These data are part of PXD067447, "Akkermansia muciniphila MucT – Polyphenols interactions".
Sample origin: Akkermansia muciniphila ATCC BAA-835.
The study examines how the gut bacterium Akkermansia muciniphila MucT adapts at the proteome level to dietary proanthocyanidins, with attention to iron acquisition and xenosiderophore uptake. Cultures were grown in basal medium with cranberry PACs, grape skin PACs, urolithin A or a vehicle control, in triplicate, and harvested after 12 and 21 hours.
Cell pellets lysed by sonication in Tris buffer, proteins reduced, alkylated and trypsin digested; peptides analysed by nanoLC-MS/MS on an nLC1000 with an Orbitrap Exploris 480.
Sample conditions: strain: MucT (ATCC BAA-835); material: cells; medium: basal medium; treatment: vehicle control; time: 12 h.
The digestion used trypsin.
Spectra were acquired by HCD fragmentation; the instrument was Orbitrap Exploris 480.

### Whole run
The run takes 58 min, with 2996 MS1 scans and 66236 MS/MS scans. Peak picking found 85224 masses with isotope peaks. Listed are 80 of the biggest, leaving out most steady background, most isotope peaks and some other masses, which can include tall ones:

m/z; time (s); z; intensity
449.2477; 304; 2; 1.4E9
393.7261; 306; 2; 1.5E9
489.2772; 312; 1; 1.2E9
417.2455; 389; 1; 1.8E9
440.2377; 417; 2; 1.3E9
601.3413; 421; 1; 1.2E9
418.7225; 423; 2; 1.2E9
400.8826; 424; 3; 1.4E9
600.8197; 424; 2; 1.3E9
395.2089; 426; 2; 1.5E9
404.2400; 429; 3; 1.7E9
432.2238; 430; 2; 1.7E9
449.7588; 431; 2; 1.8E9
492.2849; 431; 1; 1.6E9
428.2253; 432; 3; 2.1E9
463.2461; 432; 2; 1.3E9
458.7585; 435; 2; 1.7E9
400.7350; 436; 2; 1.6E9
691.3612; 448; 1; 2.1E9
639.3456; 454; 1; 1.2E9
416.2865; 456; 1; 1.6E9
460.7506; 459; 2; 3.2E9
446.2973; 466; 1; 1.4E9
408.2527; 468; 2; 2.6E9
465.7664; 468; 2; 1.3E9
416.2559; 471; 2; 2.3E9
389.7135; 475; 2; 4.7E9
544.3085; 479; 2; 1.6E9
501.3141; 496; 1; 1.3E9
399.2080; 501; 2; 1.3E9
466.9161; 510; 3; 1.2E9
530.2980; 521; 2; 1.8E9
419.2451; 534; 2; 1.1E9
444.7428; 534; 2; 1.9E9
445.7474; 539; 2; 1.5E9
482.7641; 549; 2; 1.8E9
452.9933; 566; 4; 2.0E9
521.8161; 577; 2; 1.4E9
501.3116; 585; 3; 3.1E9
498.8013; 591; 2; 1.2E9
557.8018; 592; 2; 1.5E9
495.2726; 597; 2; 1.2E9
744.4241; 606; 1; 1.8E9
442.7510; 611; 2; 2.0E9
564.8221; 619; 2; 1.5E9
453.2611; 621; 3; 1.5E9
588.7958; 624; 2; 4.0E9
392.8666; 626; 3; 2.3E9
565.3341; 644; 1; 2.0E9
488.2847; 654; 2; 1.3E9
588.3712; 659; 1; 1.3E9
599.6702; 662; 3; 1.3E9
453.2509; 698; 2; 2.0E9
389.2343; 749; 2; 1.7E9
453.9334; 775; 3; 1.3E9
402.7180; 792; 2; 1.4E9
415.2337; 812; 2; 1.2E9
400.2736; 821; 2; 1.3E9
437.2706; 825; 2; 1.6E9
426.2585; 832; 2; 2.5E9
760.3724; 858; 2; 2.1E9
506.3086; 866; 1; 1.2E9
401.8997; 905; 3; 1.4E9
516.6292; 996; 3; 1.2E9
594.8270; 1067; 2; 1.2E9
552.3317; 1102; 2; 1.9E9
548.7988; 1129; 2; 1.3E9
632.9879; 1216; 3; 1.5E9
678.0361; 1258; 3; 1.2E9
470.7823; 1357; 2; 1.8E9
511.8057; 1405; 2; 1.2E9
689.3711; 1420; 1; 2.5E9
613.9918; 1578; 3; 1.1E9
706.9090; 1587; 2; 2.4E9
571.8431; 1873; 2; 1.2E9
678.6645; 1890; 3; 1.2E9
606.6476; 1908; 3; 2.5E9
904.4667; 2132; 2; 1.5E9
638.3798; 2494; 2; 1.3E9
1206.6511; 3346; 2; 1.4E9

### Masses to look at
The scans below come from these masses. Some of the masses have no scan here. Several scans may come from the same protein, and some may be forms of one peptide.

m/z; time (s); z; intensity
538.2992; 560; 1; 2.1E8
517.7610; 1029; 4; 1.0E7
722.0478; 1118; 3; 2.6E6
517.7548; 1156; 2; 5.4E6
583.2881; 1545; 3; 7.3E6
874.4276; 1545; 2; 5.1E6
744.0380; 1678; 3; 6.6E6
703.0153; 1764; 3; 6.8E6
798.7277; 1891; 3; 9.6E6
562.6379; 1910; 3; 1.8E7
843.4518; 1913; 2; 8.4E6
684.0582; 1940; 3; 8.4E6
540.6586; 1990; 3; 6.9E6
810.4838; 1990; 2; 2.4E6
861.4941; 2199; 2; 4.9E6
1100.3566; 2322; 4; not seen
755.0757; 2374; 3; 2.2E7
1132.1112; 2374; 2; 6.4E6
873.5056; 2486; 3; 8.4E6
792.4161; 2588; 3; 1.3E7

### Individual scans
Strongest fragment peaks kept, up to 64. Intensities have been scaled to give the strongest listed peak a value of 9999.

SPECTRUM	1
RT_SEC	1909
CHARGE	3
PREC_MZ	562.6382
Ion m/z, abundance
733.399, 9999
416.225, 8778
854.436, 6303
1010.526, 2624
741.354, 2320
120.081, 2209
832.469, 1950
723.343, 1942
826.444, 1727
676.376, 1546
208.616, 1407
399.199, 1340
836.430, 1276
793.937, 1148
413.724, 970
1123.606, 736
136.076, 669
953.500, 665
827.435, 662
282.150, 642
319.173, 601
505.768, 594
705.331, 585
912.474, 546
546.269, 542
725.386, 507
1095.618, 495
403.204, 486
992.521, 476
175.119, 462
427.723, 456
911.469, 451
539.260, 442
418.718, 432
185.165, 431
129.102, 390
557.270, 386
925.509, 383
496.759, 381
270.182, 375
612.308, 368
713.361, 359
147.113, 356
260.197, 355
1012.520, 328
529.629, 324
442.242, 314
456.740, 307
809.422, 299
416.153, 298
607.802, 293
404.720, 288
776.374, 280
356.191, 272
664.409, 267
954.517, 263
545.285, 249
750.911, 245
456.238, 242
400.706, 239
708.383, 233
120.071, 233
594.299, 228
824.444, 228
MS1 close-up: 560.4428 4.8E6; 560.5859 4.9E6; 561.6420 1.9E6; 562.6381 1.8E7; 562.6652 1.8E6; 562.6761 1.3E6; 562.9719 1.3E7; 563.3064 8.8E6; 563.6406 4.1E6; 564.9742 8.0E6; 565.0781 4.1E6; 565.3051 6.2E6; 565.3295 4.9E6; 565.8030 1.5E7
Rank 1: EGVRDPSLVGLFPGSR
How sure: very high
Matched peaks: 175.119 = y1+, 319.173 = y3+, 416.225 = y4+, 208.616 = y4++, 282.150 = y5++, 676.376 = y6+, 733.399 = y7+, 832.469 = y8+, 442.242 = b4+, 557.270 = b5+, 741.354 = b7+, 854.436 = b8+, 427.723 = b8++, 953.500 = b9+, 1010.526 = b10+, 505.768 = b10++, 1123.606 = b11+, 399.199 = y4-NH3+, 545.285 = y5-H2O+, 546.269 = y5-NH3+, 539.260 = b5-H2O+, 723.343 = b7-H2O+, 836.430 = b8-H2O+, 418.718 = b8-H2O++, 992.521 = b10-H2O+, 496.759 = b10-H2O++, 713.361 = a7+, 826.444 = a8+, 925.509 = a9+, 1095.618 = a11+, 270.182 = internal LVG, 120.081 = F immonium

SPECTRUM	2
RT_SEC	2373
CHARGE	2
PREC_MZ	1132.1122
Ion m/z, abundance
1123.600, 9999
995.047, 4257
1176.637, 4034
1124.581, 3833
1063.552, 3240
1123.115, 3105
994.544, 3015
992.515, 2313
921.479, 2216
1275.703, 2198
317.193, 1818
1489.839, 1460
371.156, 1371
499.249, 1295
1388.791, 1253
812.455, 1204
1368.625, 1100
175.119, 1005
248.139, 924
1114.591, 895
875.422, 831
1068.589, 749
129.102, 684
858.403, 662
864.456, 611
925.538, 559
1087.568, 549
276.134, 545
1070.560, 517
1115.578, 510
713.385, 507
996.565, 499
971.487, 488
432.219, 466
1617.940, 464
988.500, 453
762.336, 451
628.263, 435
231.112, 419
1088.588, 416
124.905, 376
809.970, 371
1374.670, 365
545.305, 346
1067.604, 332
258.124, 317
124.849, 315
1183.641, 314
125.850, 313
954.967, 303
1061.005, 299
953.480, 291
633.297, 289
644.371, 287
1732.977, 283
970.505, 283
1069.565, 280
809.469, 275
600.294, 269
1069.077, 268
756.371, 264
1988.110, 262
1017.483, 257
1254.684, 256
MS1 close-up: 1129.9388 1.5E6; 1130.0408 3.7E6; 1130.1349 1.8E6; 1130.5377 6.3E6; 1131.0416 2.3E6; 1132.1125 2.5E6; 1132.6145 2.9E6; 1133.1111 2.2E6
Rank 1: QFPSADKTLVLAAGGYVIDAAR
How sure: very high
Matched peaks: 175.119 = y1+, 317.193 = y3+, 432.219 = y4+, 545.305 = y5+, 644.371 = y6+, 864.456 = y8+, 921.479 = y9+, 992.515 = y10+, 1063.552 = y11+, 1176.637 = y12+, 1275.703 = y13+, 1388.791 = y14+, 1489.839 = y15+, 1617.940 = y16+, 809.469 = y16++, 994.544 = y20++, 276.134 = b2+, 875.422 = b8+, 988.500 = b9+, 1087.568 = b10+, 258.124 = b2-H2O+, 756.371 = b7-H2O+, 858.403 = b8-NH3+, 970.505 = b9-H2O+, 971.487 = b9-NH3+, 1069.565 = b10-H2O+, 1070.560 = b10-NH3+, 1183.641 = b11-NH3+, 1254.684 = b12-NH3+, 248.139 = a2+, 1123.600 = precursor-NH3++, 371.156 = internal PSAD, 499.249 = internal PSADK, 809.970 = y16++ isotope, 995.047 = y20++ isotope

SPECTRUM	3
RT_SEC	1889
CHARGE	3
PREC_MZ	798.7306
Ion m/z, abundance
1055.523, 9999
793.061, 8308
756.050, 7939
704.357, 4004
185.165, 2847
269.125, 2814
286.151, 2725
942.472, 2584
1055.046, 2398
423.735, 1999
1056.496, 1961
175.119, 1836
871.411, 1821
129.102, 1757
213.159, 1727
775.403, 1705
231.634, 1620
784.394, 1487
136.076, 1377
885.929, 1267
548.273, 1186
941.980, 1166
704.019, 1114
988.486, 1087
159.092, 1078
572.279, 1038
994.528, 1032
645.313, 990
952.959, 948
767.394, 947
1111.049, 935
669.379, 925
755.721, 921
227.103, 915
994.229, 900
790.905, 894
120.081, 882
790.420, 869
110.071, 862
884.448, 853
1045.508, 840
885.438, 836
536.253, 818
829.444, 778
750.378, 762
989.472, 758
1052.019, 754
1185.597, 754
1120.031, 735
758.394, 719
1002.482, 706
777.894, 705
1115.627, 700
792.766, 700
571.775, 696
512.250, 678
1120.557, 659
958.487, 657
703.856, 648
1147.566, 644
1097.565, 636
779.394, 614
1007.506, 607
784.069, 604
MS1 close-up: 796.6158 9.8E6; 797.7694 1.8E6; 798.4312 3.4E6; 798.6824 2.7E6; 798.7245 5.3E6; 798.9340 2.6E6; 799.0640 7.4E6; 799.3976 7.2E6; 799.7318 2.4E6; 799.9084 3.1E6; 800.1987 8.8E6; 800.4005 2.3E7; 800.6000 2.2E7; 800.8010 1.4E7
Rank 1: ERPELSFETAASTEALAERMR
How sure: high
Matched peaks: 175.119 = y1+, 231.634 = y3++, 423.735 = y7++, 703.856 = y13++, 885.438 = y16++, 941.980 = y17++, 755.721 = y20+++, 286.151 = b2+, 512.250 = b4+, 988.486 = b8+, 645.313 = y5-NH3+, 758.394 = y6-NH3+, 829.444 = y7-NH3+, 958.487 = y8-NH3+, 269.125 = b2-NH3+, 536.253 = b9-H2O++, 571.775 = b10-H2O++, 793.061 = precursor-NH3+++, 120.081 = F immonium

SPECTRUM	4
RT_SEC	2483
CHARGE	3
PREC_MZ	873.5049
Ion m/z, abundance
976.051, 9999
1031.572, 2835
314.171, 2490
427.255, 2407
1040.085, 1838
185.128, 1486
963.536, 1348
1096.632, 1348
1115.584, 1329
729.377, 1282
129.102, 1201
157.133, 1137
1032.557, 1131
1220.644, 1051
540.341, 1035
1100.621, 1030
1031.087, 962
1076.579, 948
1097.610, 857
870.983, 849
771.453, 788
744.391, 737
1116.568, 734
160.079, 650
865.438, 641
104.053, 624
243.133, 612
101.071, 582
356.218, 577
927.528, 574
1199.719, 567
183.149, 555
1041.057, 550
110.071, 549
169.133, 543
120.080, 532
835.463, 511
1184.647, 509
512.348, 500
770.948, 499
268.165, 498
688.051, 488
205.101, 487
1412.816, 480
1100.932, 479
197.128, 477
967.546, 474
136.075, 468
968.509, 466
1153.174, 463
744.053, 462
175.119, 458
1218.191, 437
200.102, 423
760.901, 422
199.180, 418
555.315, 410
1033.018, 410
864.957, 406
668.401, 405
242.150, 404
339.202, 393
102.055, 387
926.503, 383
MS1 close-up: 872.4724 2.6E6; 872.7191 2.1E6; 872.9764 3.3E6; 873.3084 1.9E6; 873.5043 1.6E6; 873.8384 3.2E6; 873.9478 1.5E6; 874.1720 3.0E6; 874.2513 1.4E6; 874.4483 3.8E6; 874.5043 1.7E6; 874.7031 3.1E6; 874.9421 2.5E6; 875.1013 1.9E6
Rank 1: ALELLQPLAEQGGVVGKEAKELIGR
How sure: very high
Matched peaks: 175.119 = y1+, 1199.719 = y11+, 1412.816 = y14+, 770.948 = y15++, 835.463 = y16++, 870.983 = y17++, 927.528 = y18++, 976.051 = y19++, 1040.085 = y20++, 1096.632 = y21++, 1153.174 = y22++, 185.128 = b2+, 314.171 = b3+, 427.255 = b4+, 540.341 = b5+, 668.401 = b6+, 967.546 = y19-NH3++, 1031.087 = y20-H2O++, 1031.572 = y20-NH3++, 157.133 = a2+, 512.348 = a5+, 242.150 = internal LQ, 243.133 = internal LE, 339.202 = internal LQP, 356.218 = internal LEL, 101.071 = Q immonium, 102.055 = E immonium, 771.453 = y15++ isotope

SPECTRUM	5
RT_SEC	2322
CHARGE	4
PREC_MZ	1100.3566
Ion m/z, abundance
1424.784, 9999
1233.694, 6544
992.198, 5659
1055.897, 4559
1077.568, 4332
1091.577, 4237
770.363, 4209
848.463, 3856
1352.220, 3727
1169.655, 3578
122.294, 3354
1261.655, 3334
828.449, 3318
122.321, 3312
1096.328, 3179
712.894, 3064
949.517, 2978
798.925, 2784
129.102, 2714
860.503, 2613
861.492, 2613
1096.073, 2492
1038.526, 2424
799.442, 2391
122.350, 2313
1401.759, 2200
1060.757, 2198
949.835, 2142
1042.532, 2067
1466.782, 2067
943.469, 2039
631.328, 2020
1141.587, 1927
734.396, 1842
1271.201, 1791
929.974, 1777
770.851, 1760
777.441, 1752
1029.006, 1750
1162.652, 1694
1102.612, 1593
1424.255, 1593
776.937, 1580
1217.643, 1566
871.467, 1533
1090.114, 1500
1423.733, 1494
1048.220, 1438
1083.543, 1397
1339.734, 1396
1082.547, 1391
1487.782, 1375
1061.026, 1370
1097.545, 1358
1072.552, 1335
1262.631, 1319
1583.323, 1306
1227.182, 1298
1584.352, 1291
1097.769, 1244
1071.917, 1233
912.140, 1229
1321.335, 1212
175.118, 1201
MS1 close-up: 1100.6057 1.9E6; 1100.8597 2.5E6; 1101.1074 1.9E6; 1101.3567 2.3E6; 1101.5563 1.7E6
Rank 1: unassigned

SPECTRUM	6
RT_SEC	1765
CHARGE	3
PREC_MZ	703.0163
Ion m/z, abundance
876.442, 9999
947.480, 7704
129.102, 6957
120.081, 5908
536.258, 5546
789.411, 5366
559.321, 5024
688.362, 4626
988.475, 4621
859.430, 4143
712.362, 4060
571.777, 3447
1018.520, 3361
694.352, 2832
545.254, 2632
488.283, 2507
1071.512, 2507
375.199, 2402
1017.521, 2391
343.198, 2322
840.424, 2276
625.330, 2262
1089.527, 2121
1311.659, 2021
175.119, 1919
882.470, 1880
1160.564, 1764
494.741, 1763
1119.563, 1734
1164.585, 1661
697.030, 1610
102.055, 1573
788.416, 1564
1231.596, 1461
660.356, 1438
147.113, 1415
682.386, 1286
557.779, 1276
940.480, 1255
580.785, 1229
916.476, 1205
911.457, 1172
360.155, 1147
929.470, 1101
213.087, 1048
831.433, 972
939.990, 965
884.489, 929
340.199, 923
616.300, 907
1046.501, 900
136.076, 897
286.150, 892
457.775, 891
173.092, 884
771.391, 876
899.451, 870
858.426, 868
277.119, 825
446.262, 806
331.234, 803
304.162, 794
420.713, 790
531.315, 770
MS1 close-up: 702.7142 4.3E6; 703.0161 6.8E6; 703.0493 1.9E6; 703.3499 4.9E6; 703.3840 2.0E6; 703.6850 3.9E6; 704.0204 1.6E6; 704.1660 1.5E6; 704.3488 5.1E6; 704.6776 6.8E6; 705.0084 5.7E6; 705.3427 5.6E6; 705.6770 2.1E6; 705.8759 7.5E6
Compared with scan 3, this peptide measures about 287.14 Da lighter. Recurring here: that scan's b2+, b8+ and y1+.
Rank 1: ERPELSFETAASTEALAER
How sure: very high
Matched peaks: 175.119 = y1+, 304.162 = y2+, 375.199 = y3+, 488.283 = y4+, 559.321 = y5+, 688.362 = y6+, 789.411 = y7+, 876.442 = y8+, 947.480 = y9+, 1018.520 = y10+, 1119.563 = y11+, 286.150 = b2+, 625.330 = b5+, 712.362 = b6+, 859.430 = b7+, 988.475 = b8+, 494.741 = b8++, 1089.527 = b9+, 1160.564 = b10+, 580.785 = b10++, 1231.596 = b11+, 616.300 = b11++, 858.426 = y8-H2O+, 929.470 = y9-H2O+, 694.352 = b6-H2O+, 1071.512 = b9-H2O+, 536.258 = b9-H2O++, 571.777 = b10-H2O++, 102.055 = a1+, 831.433 = a7+, 173.092 = internal TA, 277.119 = internal FE, 120.081 = F immonium

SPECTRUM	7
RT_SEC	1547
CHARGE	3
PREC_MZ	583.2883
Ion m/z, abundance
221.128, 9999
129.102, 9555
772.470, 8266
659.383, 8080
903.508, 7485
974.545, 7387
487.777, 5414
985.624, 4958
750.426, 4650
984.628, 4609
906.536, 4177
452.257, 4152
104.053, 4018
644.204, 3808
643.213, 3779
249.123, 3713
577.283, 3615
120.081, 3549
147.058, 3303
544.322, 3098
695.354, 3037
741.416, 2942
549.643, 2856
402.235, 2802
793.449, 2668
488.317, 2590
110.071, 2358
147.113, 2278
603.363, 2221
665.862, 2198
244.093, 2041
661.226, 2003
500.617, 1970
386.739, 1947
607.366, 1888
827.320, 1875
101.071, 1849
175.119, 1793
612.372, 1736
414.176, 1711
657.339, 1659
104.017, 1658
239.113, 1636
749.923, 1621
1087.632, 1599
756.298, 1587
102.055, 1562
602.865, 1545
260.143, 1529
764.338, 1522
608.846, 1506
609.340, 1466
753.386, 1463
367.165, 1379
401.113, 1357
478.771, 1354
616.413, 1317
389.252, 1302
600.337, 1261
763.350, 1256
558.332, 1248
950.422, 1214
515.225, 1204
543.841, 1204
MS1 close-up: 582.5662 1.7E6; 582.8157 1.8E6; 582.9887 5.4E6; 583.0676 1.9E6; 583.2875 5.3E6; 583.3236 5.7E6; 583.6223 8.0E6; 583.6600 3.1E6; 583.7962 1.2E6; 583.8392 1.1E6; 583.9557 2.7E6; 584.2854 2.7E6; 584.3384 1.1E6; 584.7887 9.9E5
Rank 1: QDC(+71.04)NELAMLTRPGTK
How sure: high
Matched peaks: 147.113 = y1+, 402.235 = y4+, 558.332 = y5+, 659.383 = y6+, 772.470 = y7+, 386.739 = y7++, 903.508 = y8+, 452.257 = y8++, 974.545 = y9+, 487.777 = y9++, 1087.632 = y10+, 544.322 = y10++, 608.846 = y11++, 665.862 = y12++, 244.093 = b2+, 661.226 = b5+, 129.102 = y1-H2O+, 478.771 = y9-H2O++, 401.113 = b3-NH3+, 643.213 = b5-H2O+, 644.204 = b5-NH3+, 756.298 = b6-H2O+, 101.071 = a1+, 577.283 = precursor-H2O+++, 102.055 = E immonium, 104.053 = M immonium

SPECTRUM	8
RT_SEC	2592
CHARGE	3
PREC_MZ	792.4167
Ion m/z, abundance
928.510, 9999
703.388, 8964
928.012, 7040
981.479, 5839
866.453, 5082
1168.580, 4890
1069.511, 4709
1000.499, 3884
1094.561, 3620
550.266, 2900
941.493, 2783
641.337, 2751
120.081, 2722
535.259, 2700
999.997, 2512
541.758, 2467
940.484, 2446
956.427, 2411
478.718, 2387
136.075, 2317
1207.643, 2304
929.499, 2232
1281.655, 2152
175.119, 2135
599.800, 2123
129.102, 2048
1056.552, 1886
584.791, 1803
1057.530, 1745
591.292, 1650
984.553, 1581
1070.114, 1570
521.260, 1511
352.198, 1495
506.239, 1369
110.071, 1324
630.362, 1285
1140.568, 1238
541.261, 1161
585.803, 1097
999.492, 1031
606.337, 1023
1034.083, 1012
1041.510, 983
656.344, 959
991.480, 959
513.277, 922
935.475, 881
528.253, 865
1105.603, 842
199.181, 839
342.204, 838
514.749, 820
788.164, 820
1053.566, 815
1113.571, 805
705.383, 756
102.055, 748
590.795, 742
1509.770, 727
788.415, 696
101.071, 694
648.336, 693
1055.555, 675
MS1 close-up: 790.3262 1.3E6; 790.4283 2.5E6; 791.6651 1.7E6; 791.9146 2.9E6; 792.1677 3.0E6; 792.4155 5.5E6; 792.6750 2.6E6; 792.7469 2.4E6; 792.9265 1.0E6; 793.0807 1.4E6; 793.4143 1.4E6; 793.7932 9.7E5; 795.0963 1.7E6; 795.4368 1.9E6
Rank 1: IRQDQPDCLVLIDYPGFNLR
How sure: high
Matched peaks: 175.119 = y1+, 606.337 = y5+, 703.388 = y6+, 352.198 = y6++, 866.453 = y7+, 981.479 = y8+, 1094.561 = y9+, 1207.643 = y10+, 513.277 = b4+, 641.337 = b5+, 956.427 = b8+, 478.718 = b8++, 1069.511 = b9+, 535.259 = b9++, 1168.580 = b10+, 584.791 = b10++, 1281.655 = b11+, 1509.770 = b13+, 1041.510 = a9+, 342.204 = internal LID, 528.253 = internal RQDQ, 101.071 = Q immonium, 120.081 = F immonium, 136.075 = Y immonium

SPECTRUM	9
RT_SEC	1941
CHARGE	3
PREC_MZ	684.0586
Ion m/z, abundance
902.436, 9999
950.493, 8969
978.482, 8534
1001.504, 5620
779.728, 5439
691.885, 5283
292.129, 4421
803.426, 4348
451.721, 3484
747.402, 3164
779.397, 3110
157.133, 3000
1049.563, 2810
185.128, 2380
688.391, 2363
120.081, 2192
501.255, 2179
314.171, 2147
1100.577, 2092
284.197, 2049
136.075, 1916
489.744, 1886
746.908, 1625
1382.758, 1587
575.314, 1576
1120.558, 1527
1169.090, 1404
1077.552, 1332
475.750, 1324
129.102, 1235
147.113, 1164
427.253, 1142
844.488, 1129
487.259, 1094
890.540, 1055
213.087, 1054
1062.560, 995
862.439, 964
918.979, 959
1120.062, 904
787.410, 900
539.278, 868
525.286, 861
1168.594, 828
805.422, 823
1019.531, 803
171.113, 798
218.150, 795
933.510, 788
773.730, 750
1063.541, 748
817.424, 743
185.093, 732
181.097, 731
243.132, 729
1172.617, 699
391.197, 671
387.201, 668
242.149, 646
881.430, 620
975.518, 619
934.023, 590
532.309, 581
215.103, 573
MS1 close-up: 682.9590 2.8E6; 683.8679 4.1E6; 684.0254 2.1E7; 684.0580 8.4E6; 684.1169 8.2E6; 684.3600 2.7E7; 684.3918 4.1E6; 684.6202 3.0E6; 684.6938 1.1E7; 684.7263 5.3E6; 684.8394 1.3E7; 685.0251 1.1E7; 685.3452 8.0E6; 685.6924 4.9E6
Against scan 4, this peptide measures about 568.34 Da lighter. Recurring here: scan 4's b2+, b3+ and b4+. Shifted by that mass, divided by the ion's charge: that scan's y14+ to 844.488 (y9+ here), y19++ to 691.885 (y14++ here).
Rank 1: ALELLQPLAEQGGVVGKEAK
How sure: high
Matched peaks: 147.113 = y1+, 218.150 = y2+, 532.309 = y5+, 844.488 = y9+, 1172.617 = y12+, 1382.758 = y14+, 691.885 = y14++, 185.128 = b2+, 314.171 = b3+, 427.253 = b4+, 129.102 = y1-H2O+, 746.908 = y15-H2O++, 747.402 = y15-NH3++, 157.133 = a2+, 539.278 = internal PLAEQ
Another precursor seems to contribute: TERPGFVDVVFDINEGKK/3 at m/z 684.03, with 387.201 = b3+, 575.314 = y5+, 787.410 = b7+, 803.426 = y7+, 902.436 = b8+, 950.493 = y8+, 1001.504 = b9+, 1049.563 = y9+, 1100.577 = b10+

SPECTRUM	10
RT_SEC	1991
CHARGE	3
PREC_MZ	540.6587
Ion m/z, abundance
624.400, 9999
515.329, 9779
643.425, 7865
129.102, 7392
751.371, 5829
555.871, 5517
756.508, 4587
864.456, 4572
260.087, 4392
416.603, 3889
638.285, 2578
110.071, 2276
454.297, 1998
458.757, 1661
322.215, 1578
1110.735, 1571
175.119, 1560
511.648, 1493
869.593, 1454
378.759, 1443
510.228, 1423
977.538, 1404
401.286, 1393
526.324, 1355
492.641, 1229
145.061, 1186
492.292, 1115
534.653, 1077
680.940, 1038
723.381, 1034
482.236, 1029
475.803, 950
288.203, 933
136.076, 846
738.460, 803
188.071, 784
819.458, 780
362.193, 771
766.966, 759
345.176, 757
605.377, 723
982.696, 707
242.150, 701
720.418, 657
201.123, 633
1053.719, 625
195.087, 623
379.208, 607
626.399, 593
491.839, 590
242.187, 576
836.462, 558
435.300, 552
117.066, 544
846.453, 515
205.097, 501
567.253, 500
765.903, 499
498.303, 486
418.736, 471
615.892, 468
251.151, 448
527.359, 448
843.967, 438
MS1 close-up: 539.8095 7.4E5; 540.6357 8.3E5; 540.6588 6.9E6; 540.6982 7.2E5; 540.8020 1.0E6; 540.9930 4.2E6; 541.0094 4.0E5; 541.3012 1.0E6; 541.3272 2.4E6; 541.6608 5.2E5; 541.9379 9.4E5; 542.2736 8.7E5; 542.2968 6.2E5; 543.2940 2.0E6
Rank 1: SGDIHGALLLKNLLR
How sure: very high
Matched peaks: 175.119 = y1+, 288.203 = y2+, 401.286 = y3+, 515.329 = y4+, 643.425 = y5+, 322.215 = y5++, 756.508 = y6+, 378.759 = y6++, 869.593 = y7+, 435.300 = y7++, 491.839 = y8++, 1053.719 = y9+, 527.359 = y9++, 1110.735 = y10+, 555.871 = y10++, 624.400 = y11++, 680.940 = y12++, 454.297 = y12+++, 738.460 = y13++, 492.641 = y13+++, 766.966 = y14++, 511.648 = y14+++, 145.061 = b2+, 260.087 = b3+, 510.228 = b5+, 567.253 = b6+, 638.285 = b7+, 751.371 = b8+, 864.456 = b9+, 977.538 = b10+, 498.303 = y4-NH3+, 626.399 = y5-NH3+, 615.892 = y11-NH3++, 846.453 = b9-H2O+, 117.066 = a2+, 482.236 = a5+, 723.381 = a8+, 836.462 = a9+, 534.653 = precursor-H2O+++, 195.087 = internal HG, 242.150 = internal GAL, 242.187 = internal LK, 251.151 = internal IH, 379.208 = internal IHGA, 110.071 = H immonium

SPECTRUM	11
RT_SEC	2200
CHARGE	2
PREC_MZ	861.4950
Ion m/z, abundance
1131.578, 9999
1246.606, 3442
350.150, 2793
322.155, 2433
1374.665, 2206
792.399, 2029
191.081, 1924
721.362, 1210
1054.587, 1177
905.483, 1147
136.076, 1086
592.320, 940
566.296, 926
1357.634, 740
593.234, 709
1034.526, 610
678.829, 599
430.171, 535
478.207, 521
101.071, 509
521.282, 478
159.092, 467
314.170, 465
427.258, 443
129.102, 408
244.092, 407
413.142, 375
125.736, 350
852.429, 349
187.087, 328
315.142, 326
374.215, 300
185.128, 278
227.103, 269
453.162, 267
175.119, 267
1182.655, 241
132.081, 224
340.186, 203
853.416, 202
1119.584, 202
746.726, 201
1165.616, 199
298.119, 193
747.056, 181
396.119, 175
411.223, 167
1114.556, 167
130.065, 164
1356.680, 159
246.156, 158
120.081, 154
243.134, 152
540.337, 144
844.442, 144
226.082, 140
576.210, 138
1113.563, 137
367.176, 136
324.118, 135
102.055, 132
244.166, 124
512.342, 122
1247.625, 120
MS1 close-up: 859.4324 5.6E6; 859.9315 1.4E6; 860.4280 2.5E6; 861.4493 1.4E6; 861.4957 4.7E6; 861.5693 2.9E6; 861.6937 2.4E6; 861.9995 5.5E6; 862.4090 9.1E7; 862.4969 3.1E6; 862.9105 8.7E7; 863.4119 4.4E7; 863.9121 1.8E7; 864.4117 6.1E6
Relative to scan 9, this peptide measures about 328.18 Da lighter. Recurring here: that scan's b2+, b3+ and b4+. Shifted by that mass: scan 9's y12+ to 844.442 (y9+ here), y14+ to 1054.587 (y11+ here).
Rank 1: ALELLQPLAEQGGVVGK
How sure: high
Matched peaks: 844.442 = y9+, 1054.587 = y11+, 1182.655 = y12+, 185.128 = b2+, 314.170 = b3+, 427.258 = b4+, 540.337 = b5+, 129.102 = y1-H2O+, 1165.616 = y12-NH3+, 512.342 = a5+, 101.071 = Q immonium, 102.055 = E immonium
Another precursor seems to contribute: YWQDPELAEAFQAR/2 at m/z 862.41, with 175.119 = y1+, 246.156 = y2+, 350.150 = b2+, 374.215 = y3+, 478.207 = b3+, 521.282 = y4+, 592.320 = y5+, 593.234 = b4+, 721.362 = y6+, 792.399 = y7+, 905.483 = y8+, 1034.526 = y9+, 1131.578 = y10+, 1246.606 = y11+, 1374.665 = y12+

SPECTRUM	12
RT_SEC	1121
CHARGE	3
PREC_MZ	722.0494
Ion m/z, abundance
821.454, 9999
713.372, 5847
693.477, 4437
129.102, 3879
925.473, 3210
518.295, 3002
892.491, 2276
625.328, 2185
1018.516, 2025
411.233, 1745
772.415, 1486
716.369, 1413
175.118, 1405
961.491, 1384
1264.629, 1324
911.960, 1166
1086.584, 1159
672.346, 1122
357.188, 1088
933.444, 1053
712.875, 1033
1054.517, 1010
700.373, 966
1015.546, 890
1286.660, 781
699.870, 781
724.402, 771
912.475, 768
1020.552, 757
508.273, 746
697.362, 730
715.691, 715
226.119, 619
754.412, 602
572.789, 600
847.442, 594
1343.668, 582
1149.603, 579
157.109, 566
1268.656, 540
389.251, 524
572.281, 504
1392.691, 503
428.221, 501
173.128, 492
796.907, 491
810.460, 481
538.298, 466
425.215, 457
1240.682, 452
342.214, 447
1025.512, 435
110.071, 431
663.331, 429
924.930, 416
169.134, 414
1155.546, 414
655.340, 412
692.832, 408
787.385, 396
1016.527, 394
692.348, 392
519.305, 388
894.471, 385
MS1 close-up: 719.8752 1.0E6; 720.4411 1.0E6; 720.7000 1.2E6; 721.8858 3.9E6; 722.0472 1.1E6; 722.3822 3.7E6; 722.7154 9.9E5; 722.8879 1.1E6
Rank 1: KNVETTVKDEQAPVSIYSR
How sure: very high
Matched peaks: 175.118 = y1+, 425.215 = y3+, 538.298 = y4+, 625.328 = y5+, 724.402 = y6+, 821.454 = y7+, 411.233 = y7++, 892.491 = y8+, 1020.552 = y9+, 1149.603 = y10+, 1264.629 = y11+, 1392.691 = y12+, 796.907 = y14++, 847.442 = y15++, 911.960 = y16++, 961.491 = y17++, 1018.516 = y18++, 342.214 = b3+, 772.415 = b7+, 1015.546 = b9+, 508.273 = b9++, 572.789 = b10++, 1343.668 = b12+, 672.346 = b12++, 157.109 = y1-H2O+, 226.119 = b2-NH3+, 655.340 = b6-H2O+, 754.412 = b7-H2O+, 663.331 = b12-H2O++, 716.369 = precursor-NH3+++
Another precursor seems to contribute: RAEAPATLDETLR/2 at m/z 721.88, with 357.188 = b3+, 389.251 = y3+, 518.295 = y4+, 697.362 = b7+, 925.473 = b9+, 1054.517 = b10+, 1086.584 = y10+, 1268.656 = b12+, 1286.660 = y12+

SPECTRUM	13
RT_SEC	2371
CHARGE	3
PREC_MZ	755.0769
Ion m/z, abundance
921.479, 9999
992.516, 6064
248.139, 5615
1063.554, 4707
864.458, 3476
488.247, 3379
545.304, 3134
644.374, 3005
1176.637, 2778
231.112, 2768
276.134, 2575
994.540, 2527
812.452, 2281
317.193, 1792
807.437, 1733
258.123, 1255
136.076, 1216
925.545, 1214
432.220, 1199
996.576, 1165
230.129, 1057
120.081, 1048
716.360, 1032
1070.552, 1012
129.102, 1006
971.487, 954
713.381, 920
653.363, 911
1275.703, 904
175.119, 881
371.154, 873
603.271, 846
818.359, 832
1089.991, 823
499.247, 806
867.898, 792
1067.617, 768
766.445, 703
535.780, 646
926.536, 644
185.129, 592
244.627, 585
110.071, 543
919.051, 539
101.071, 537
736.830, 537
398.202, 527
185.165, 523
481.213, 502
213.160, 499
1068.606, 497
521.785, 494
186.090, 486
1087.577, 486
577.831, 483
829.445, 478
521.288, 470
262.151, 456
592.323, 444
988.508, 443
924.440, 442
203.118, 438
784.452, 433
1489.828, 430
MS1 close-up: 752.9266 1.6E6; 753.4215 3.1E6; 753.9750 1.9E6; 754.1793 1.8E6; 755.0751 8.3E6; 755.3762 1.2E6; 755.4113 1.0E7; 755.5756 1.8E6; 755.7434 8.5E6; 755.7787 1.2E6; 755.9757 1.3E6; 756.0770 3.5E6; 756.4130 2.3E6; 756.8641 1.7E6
The same neutral mass as scan 2, in a different charge state and at about the same time. Recurring here: scan 2's y8+, y9+, y10+, y11+, y12+, y13+, y15+ and y20++.
Rank 1: QFPSADKTLVLAAGGYVIDAAR
How sure: very high
Matched peaks: 175.119 = y1+, 317.193 = y3+, 432.220 = y4+, 545.304 = y5+, 644.374 = y6+, 807.437 = y7+, 864.458 = y8+, 921.479 = y9+, 992.516 = y10+, 1063.554 = y11+, 1176.637 = y12+, 1275.703 = y13+, 1489.828 = y15+, 994.540 = y20++, 276.134 = b2+, 988.508 = b9+, 1087.577 = b10+, 488.247 = y10-NH3++, 258.123 = b2-H2O+, 971.487 = b9-NH3+, 1070.552 = b10-NH3+, 535.780 = b10-NH3++, 592.323 = b11-NH3++, 101.071 = a1+, 248.139 = a2+, 185.129 = internal LA, 185.165 = internal LV-CO, 213.160 = internal LV, 371.154 = internal PSAD, 499.247 = internal PSADK, 120.081 = F immonium, 136.076 = Y immonium

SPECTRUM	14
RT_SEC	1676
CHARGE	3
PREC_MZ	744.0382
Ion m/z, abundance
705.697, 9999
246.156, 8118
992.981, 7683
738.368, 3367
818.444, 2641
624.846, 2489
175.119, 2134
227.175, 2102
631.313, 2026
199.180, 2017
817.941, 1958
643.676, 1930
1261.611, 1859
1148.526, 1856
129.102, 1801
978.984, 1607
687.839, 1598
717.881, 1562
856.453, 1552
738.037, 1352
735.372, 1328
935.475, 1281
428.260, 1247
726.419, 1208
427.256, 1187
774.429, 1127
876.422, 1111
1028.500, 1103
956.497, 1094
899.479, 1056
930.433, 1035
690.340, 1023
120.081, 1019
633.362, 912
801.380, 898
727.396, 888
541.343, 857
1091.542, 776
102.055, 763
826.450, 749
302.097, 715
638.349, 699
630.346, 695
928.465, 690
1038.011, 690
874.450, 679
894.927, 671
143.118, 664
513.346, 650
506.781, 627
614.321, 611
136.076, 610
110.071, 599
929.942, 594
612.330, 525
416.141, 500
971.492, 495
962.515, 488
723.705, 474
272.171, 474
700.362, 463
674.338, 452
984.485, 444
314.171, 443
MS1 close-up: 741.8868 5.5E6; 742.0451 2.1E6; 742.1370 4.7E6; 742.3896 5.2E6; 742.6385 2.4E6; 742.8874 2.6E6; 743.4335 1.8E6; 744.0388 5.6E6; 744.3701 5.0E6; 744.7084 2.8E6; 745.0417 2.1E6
Rank 1: DGENYSLWPRRPEALAEAR
How sure: very high
Matched peaks: 175.119 = y1+, 246.156 = y2+, 856.453 = y8+, 506.781 = y9++, 633.362 = y11++, 826.450 = y14++, 643.676 = y16+++, 705.697 = y18+++, 302.097 = b3+, 416.141 = b4+, 687.839 = b11++, 928.465 = b16++, 992.981 = b17++, 1028.500 = b18++, 624.846 = y11-NH3++, 717.881 = y12-NH3++, 774.429 = y13-NH3++, 817.941 = y14-NH3++, 899.479 = y15-NH3++, 956.497 = y16-NH3++, 738.037 = precursor-H2O+++, 738.368 = precursor-NH3+++, 314.171 = internal EAL, 102.055 = E immonium, 136.076 = Y immonium, 818.444 = y14-NH3++ isotope

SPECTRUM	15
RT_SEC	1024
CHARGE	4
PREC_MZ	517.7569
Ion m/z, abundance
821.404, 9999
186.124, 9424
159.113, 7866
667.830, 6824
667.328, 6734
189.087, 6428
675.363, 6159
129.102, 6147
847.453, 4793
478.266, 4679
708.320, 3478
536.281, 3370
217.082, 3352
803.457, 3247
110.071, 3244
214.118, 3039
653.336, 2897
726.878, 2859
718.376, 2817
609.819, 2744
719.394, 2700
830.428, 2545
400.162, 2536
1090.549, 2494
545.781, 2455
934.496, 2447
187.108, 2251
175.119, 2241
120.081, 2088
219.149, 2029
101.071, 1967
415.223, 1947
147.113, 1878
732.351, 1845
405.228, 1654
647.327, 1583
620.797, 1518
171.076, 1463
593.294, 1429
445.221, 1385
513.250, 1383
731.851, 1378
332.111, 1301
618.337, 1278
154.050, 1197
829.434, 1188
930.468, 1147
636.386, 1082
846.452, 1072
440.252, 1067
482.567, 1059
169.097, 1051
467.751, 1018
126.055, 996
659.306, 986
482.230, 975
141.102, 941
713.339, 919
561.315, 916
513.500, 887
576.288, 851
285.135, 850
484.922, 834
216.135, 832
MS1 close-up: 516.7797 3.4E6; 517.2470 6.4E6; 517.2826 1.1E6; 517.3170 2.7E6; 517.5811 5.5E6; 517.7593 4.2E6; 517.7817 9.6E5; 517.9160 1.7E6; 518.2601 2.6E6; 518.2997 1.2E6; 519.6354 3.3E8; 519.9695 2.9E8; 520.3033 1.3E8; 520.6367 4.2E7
Rank 1: QASDKLGQGGAAEHAAQAVCR
How sure: high
Matched peaks: 175.119 = y1+, 576.288 = y5+, 647.327 = y6+, 718.376 = y7+, 620.797 = y13++, 713.339 = y15++, 101.071 = a1+, 513.250 = precursor-H2O++++, 513.500 = precursor-NH3++++, 110.071 = H immonium
Another precursor seems to contribute: SEDFHMKGGGVMVR/3 at m/z 517.25, with 217.082 = b2+, 332.111 = b3+, 405.228 = y3+, 561.315 = y5+, 618.337 = y6+, 675.363 = y7+, 803.457 = y8+, 934.496 = y9+

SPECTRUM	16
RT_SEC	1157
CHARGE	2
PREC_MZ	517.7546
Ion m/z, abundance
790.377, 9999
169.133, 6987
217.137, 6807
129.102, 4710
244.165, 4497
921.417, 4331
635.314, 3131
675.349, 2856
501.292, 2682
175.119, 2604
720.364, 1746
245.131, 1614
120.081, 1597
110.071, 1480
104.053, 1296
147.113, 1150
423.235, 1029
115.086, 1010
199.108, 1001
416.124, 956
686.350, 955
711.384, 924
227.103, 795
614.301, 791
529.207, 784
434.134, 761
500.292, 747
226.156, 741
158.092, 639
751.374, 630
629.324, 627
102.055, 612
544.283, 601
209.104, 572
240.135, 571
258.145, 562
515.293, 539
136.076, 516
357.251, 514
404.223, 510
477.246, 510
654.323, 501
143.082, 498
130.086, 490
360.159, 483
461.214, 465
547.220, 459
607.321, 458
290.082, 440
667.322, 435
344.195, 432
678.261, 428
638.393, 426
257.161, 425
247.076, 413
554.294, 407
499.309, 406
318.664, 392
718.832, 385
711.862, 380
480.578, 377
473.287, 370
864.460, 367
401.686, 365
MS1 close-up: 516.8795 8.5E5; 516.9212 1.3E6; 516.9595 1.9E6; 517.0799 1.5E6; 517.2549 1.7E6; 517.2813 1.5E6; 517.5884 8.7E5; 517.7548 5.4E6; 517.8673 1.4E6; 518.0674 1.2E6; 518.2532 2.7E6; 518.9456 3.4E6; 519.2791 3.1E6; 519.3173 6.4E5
Rank 1: LMDC(+71.04)GSLPK
How sure: moderate
Matched peaks: 147.113 = y1+, 244.165 = y2+, 357.251 = y3+, 675.349 = y6+, 790.377 = y7+, 921.417 = y8+, 461.214 = y8++, 245.131 = b2+, 360.159 = b3+, 678.261 = b6+, 129.102 = y1-H2O+, 130.086 = y1-NH3+, 226.156 = y2-H2O+, 217.137 = a2+, 240.135 = internal GSL-H2O, 247.076 = internal MD, 258.145 = internal GSL, 290.082 = internal DC(+71.04), 434.134 = internal DC(+71.04)GS, 104.053 = M immonium

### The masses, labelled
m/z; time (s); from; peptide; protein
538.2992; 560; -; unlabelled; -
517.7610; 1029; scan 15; QASDKLGQGGAAEHAAQAVCR; Lipid-A-disaccharide synthase (B2UP91)
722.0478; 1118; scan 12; KNVETTVKDEQAPVSIYSR; LysM domain-containing protein (B2UQS4)
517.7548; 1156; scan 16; LMDC(+71.04)GSLPK (uncertain); LysM domain-containing protein (B2UQS4), if the peptide is right
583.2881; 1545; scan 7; QDC(+71.04)NELAMLTRPGTK; LysM domain-containing protein (B2UQS4)
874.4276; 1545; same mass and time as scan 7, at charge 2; QDC(+71.04)NELAMLTRPGTK; LysM domain-containing protein (B2UQS4)
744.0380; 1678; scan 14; DGENYSLWPRRPEALAEAR; LysM domain-containing protein (B2UQS4)
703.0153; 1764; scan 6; ERPELSFETAASTEALAER; Lipid-A-disaccharide synthase (B2UP91)
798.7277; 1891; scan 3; ERPELSFETAASTEALAERMR; Lipid-A-disaccharide synthase (B2UP91)
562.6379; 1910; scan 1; EGVRDPSLVGLFPGSR; Lipid-A-disaccharide synthase (B2UP91)
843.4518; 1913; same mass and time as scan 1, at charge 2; EGVRDPSLVGLFPGSR; Lipid-A-disaccharide synthase (B2UP91)
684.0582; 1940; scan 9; ALELLQPLAEQGGVVGKEAK; LysM domain-containing protein (B2UQS4)
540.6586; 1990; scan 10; SGDIHGALLLKNLLR; Lipid-A-disaccharide synthase (B2UP91)
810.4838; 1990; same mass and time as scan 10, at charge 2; SGDIHGALLLKNLLR; Lipid-A-disaccharide synthase (B2UP91)
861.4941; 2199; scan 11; ALELLQPLAEQGGVVGK; LysM domain-containing protein (B2UQS4)
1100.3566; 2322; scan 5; unlabelled; -
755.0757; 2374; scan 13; QFPSADKTLVLAAGGYVIDAAR; LysM domain-containing protein (B2UQS4)
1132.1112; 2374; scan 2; QFPSADKTLVLAAGGYVIDAAR; LysM domain-containing protein (B2UQS4)
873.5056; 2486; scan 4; ALELLQPLAEQGGVVGKEAKELIGR; LysM domain-containing protein (B2UQS4)
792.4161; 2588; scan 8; IRQDQPDCLVLIDYPGFNLR; Lipid-A-disaccharide synthase (B2UP91)

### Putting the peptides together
- Scans 1, 3, 6, 8, 10 and 15: 6 peptides of Lipid-A-disaccharide synthase (Amuc_2052, B2UP91). These scans cover residues 15-29, 84-103, 178-193, 214-234 and 352-372 of its 376 residues.
- Scans 2, 4, 7, 9, 11, 12, 13 and 14: 7 peptides of LysM domain-containing protein (Amuc_0977, B2UQS4). These scans cover residues 13-31, 42-66, 164-204 and 217-231 of its 242 residues. Scan 16 may belong here too.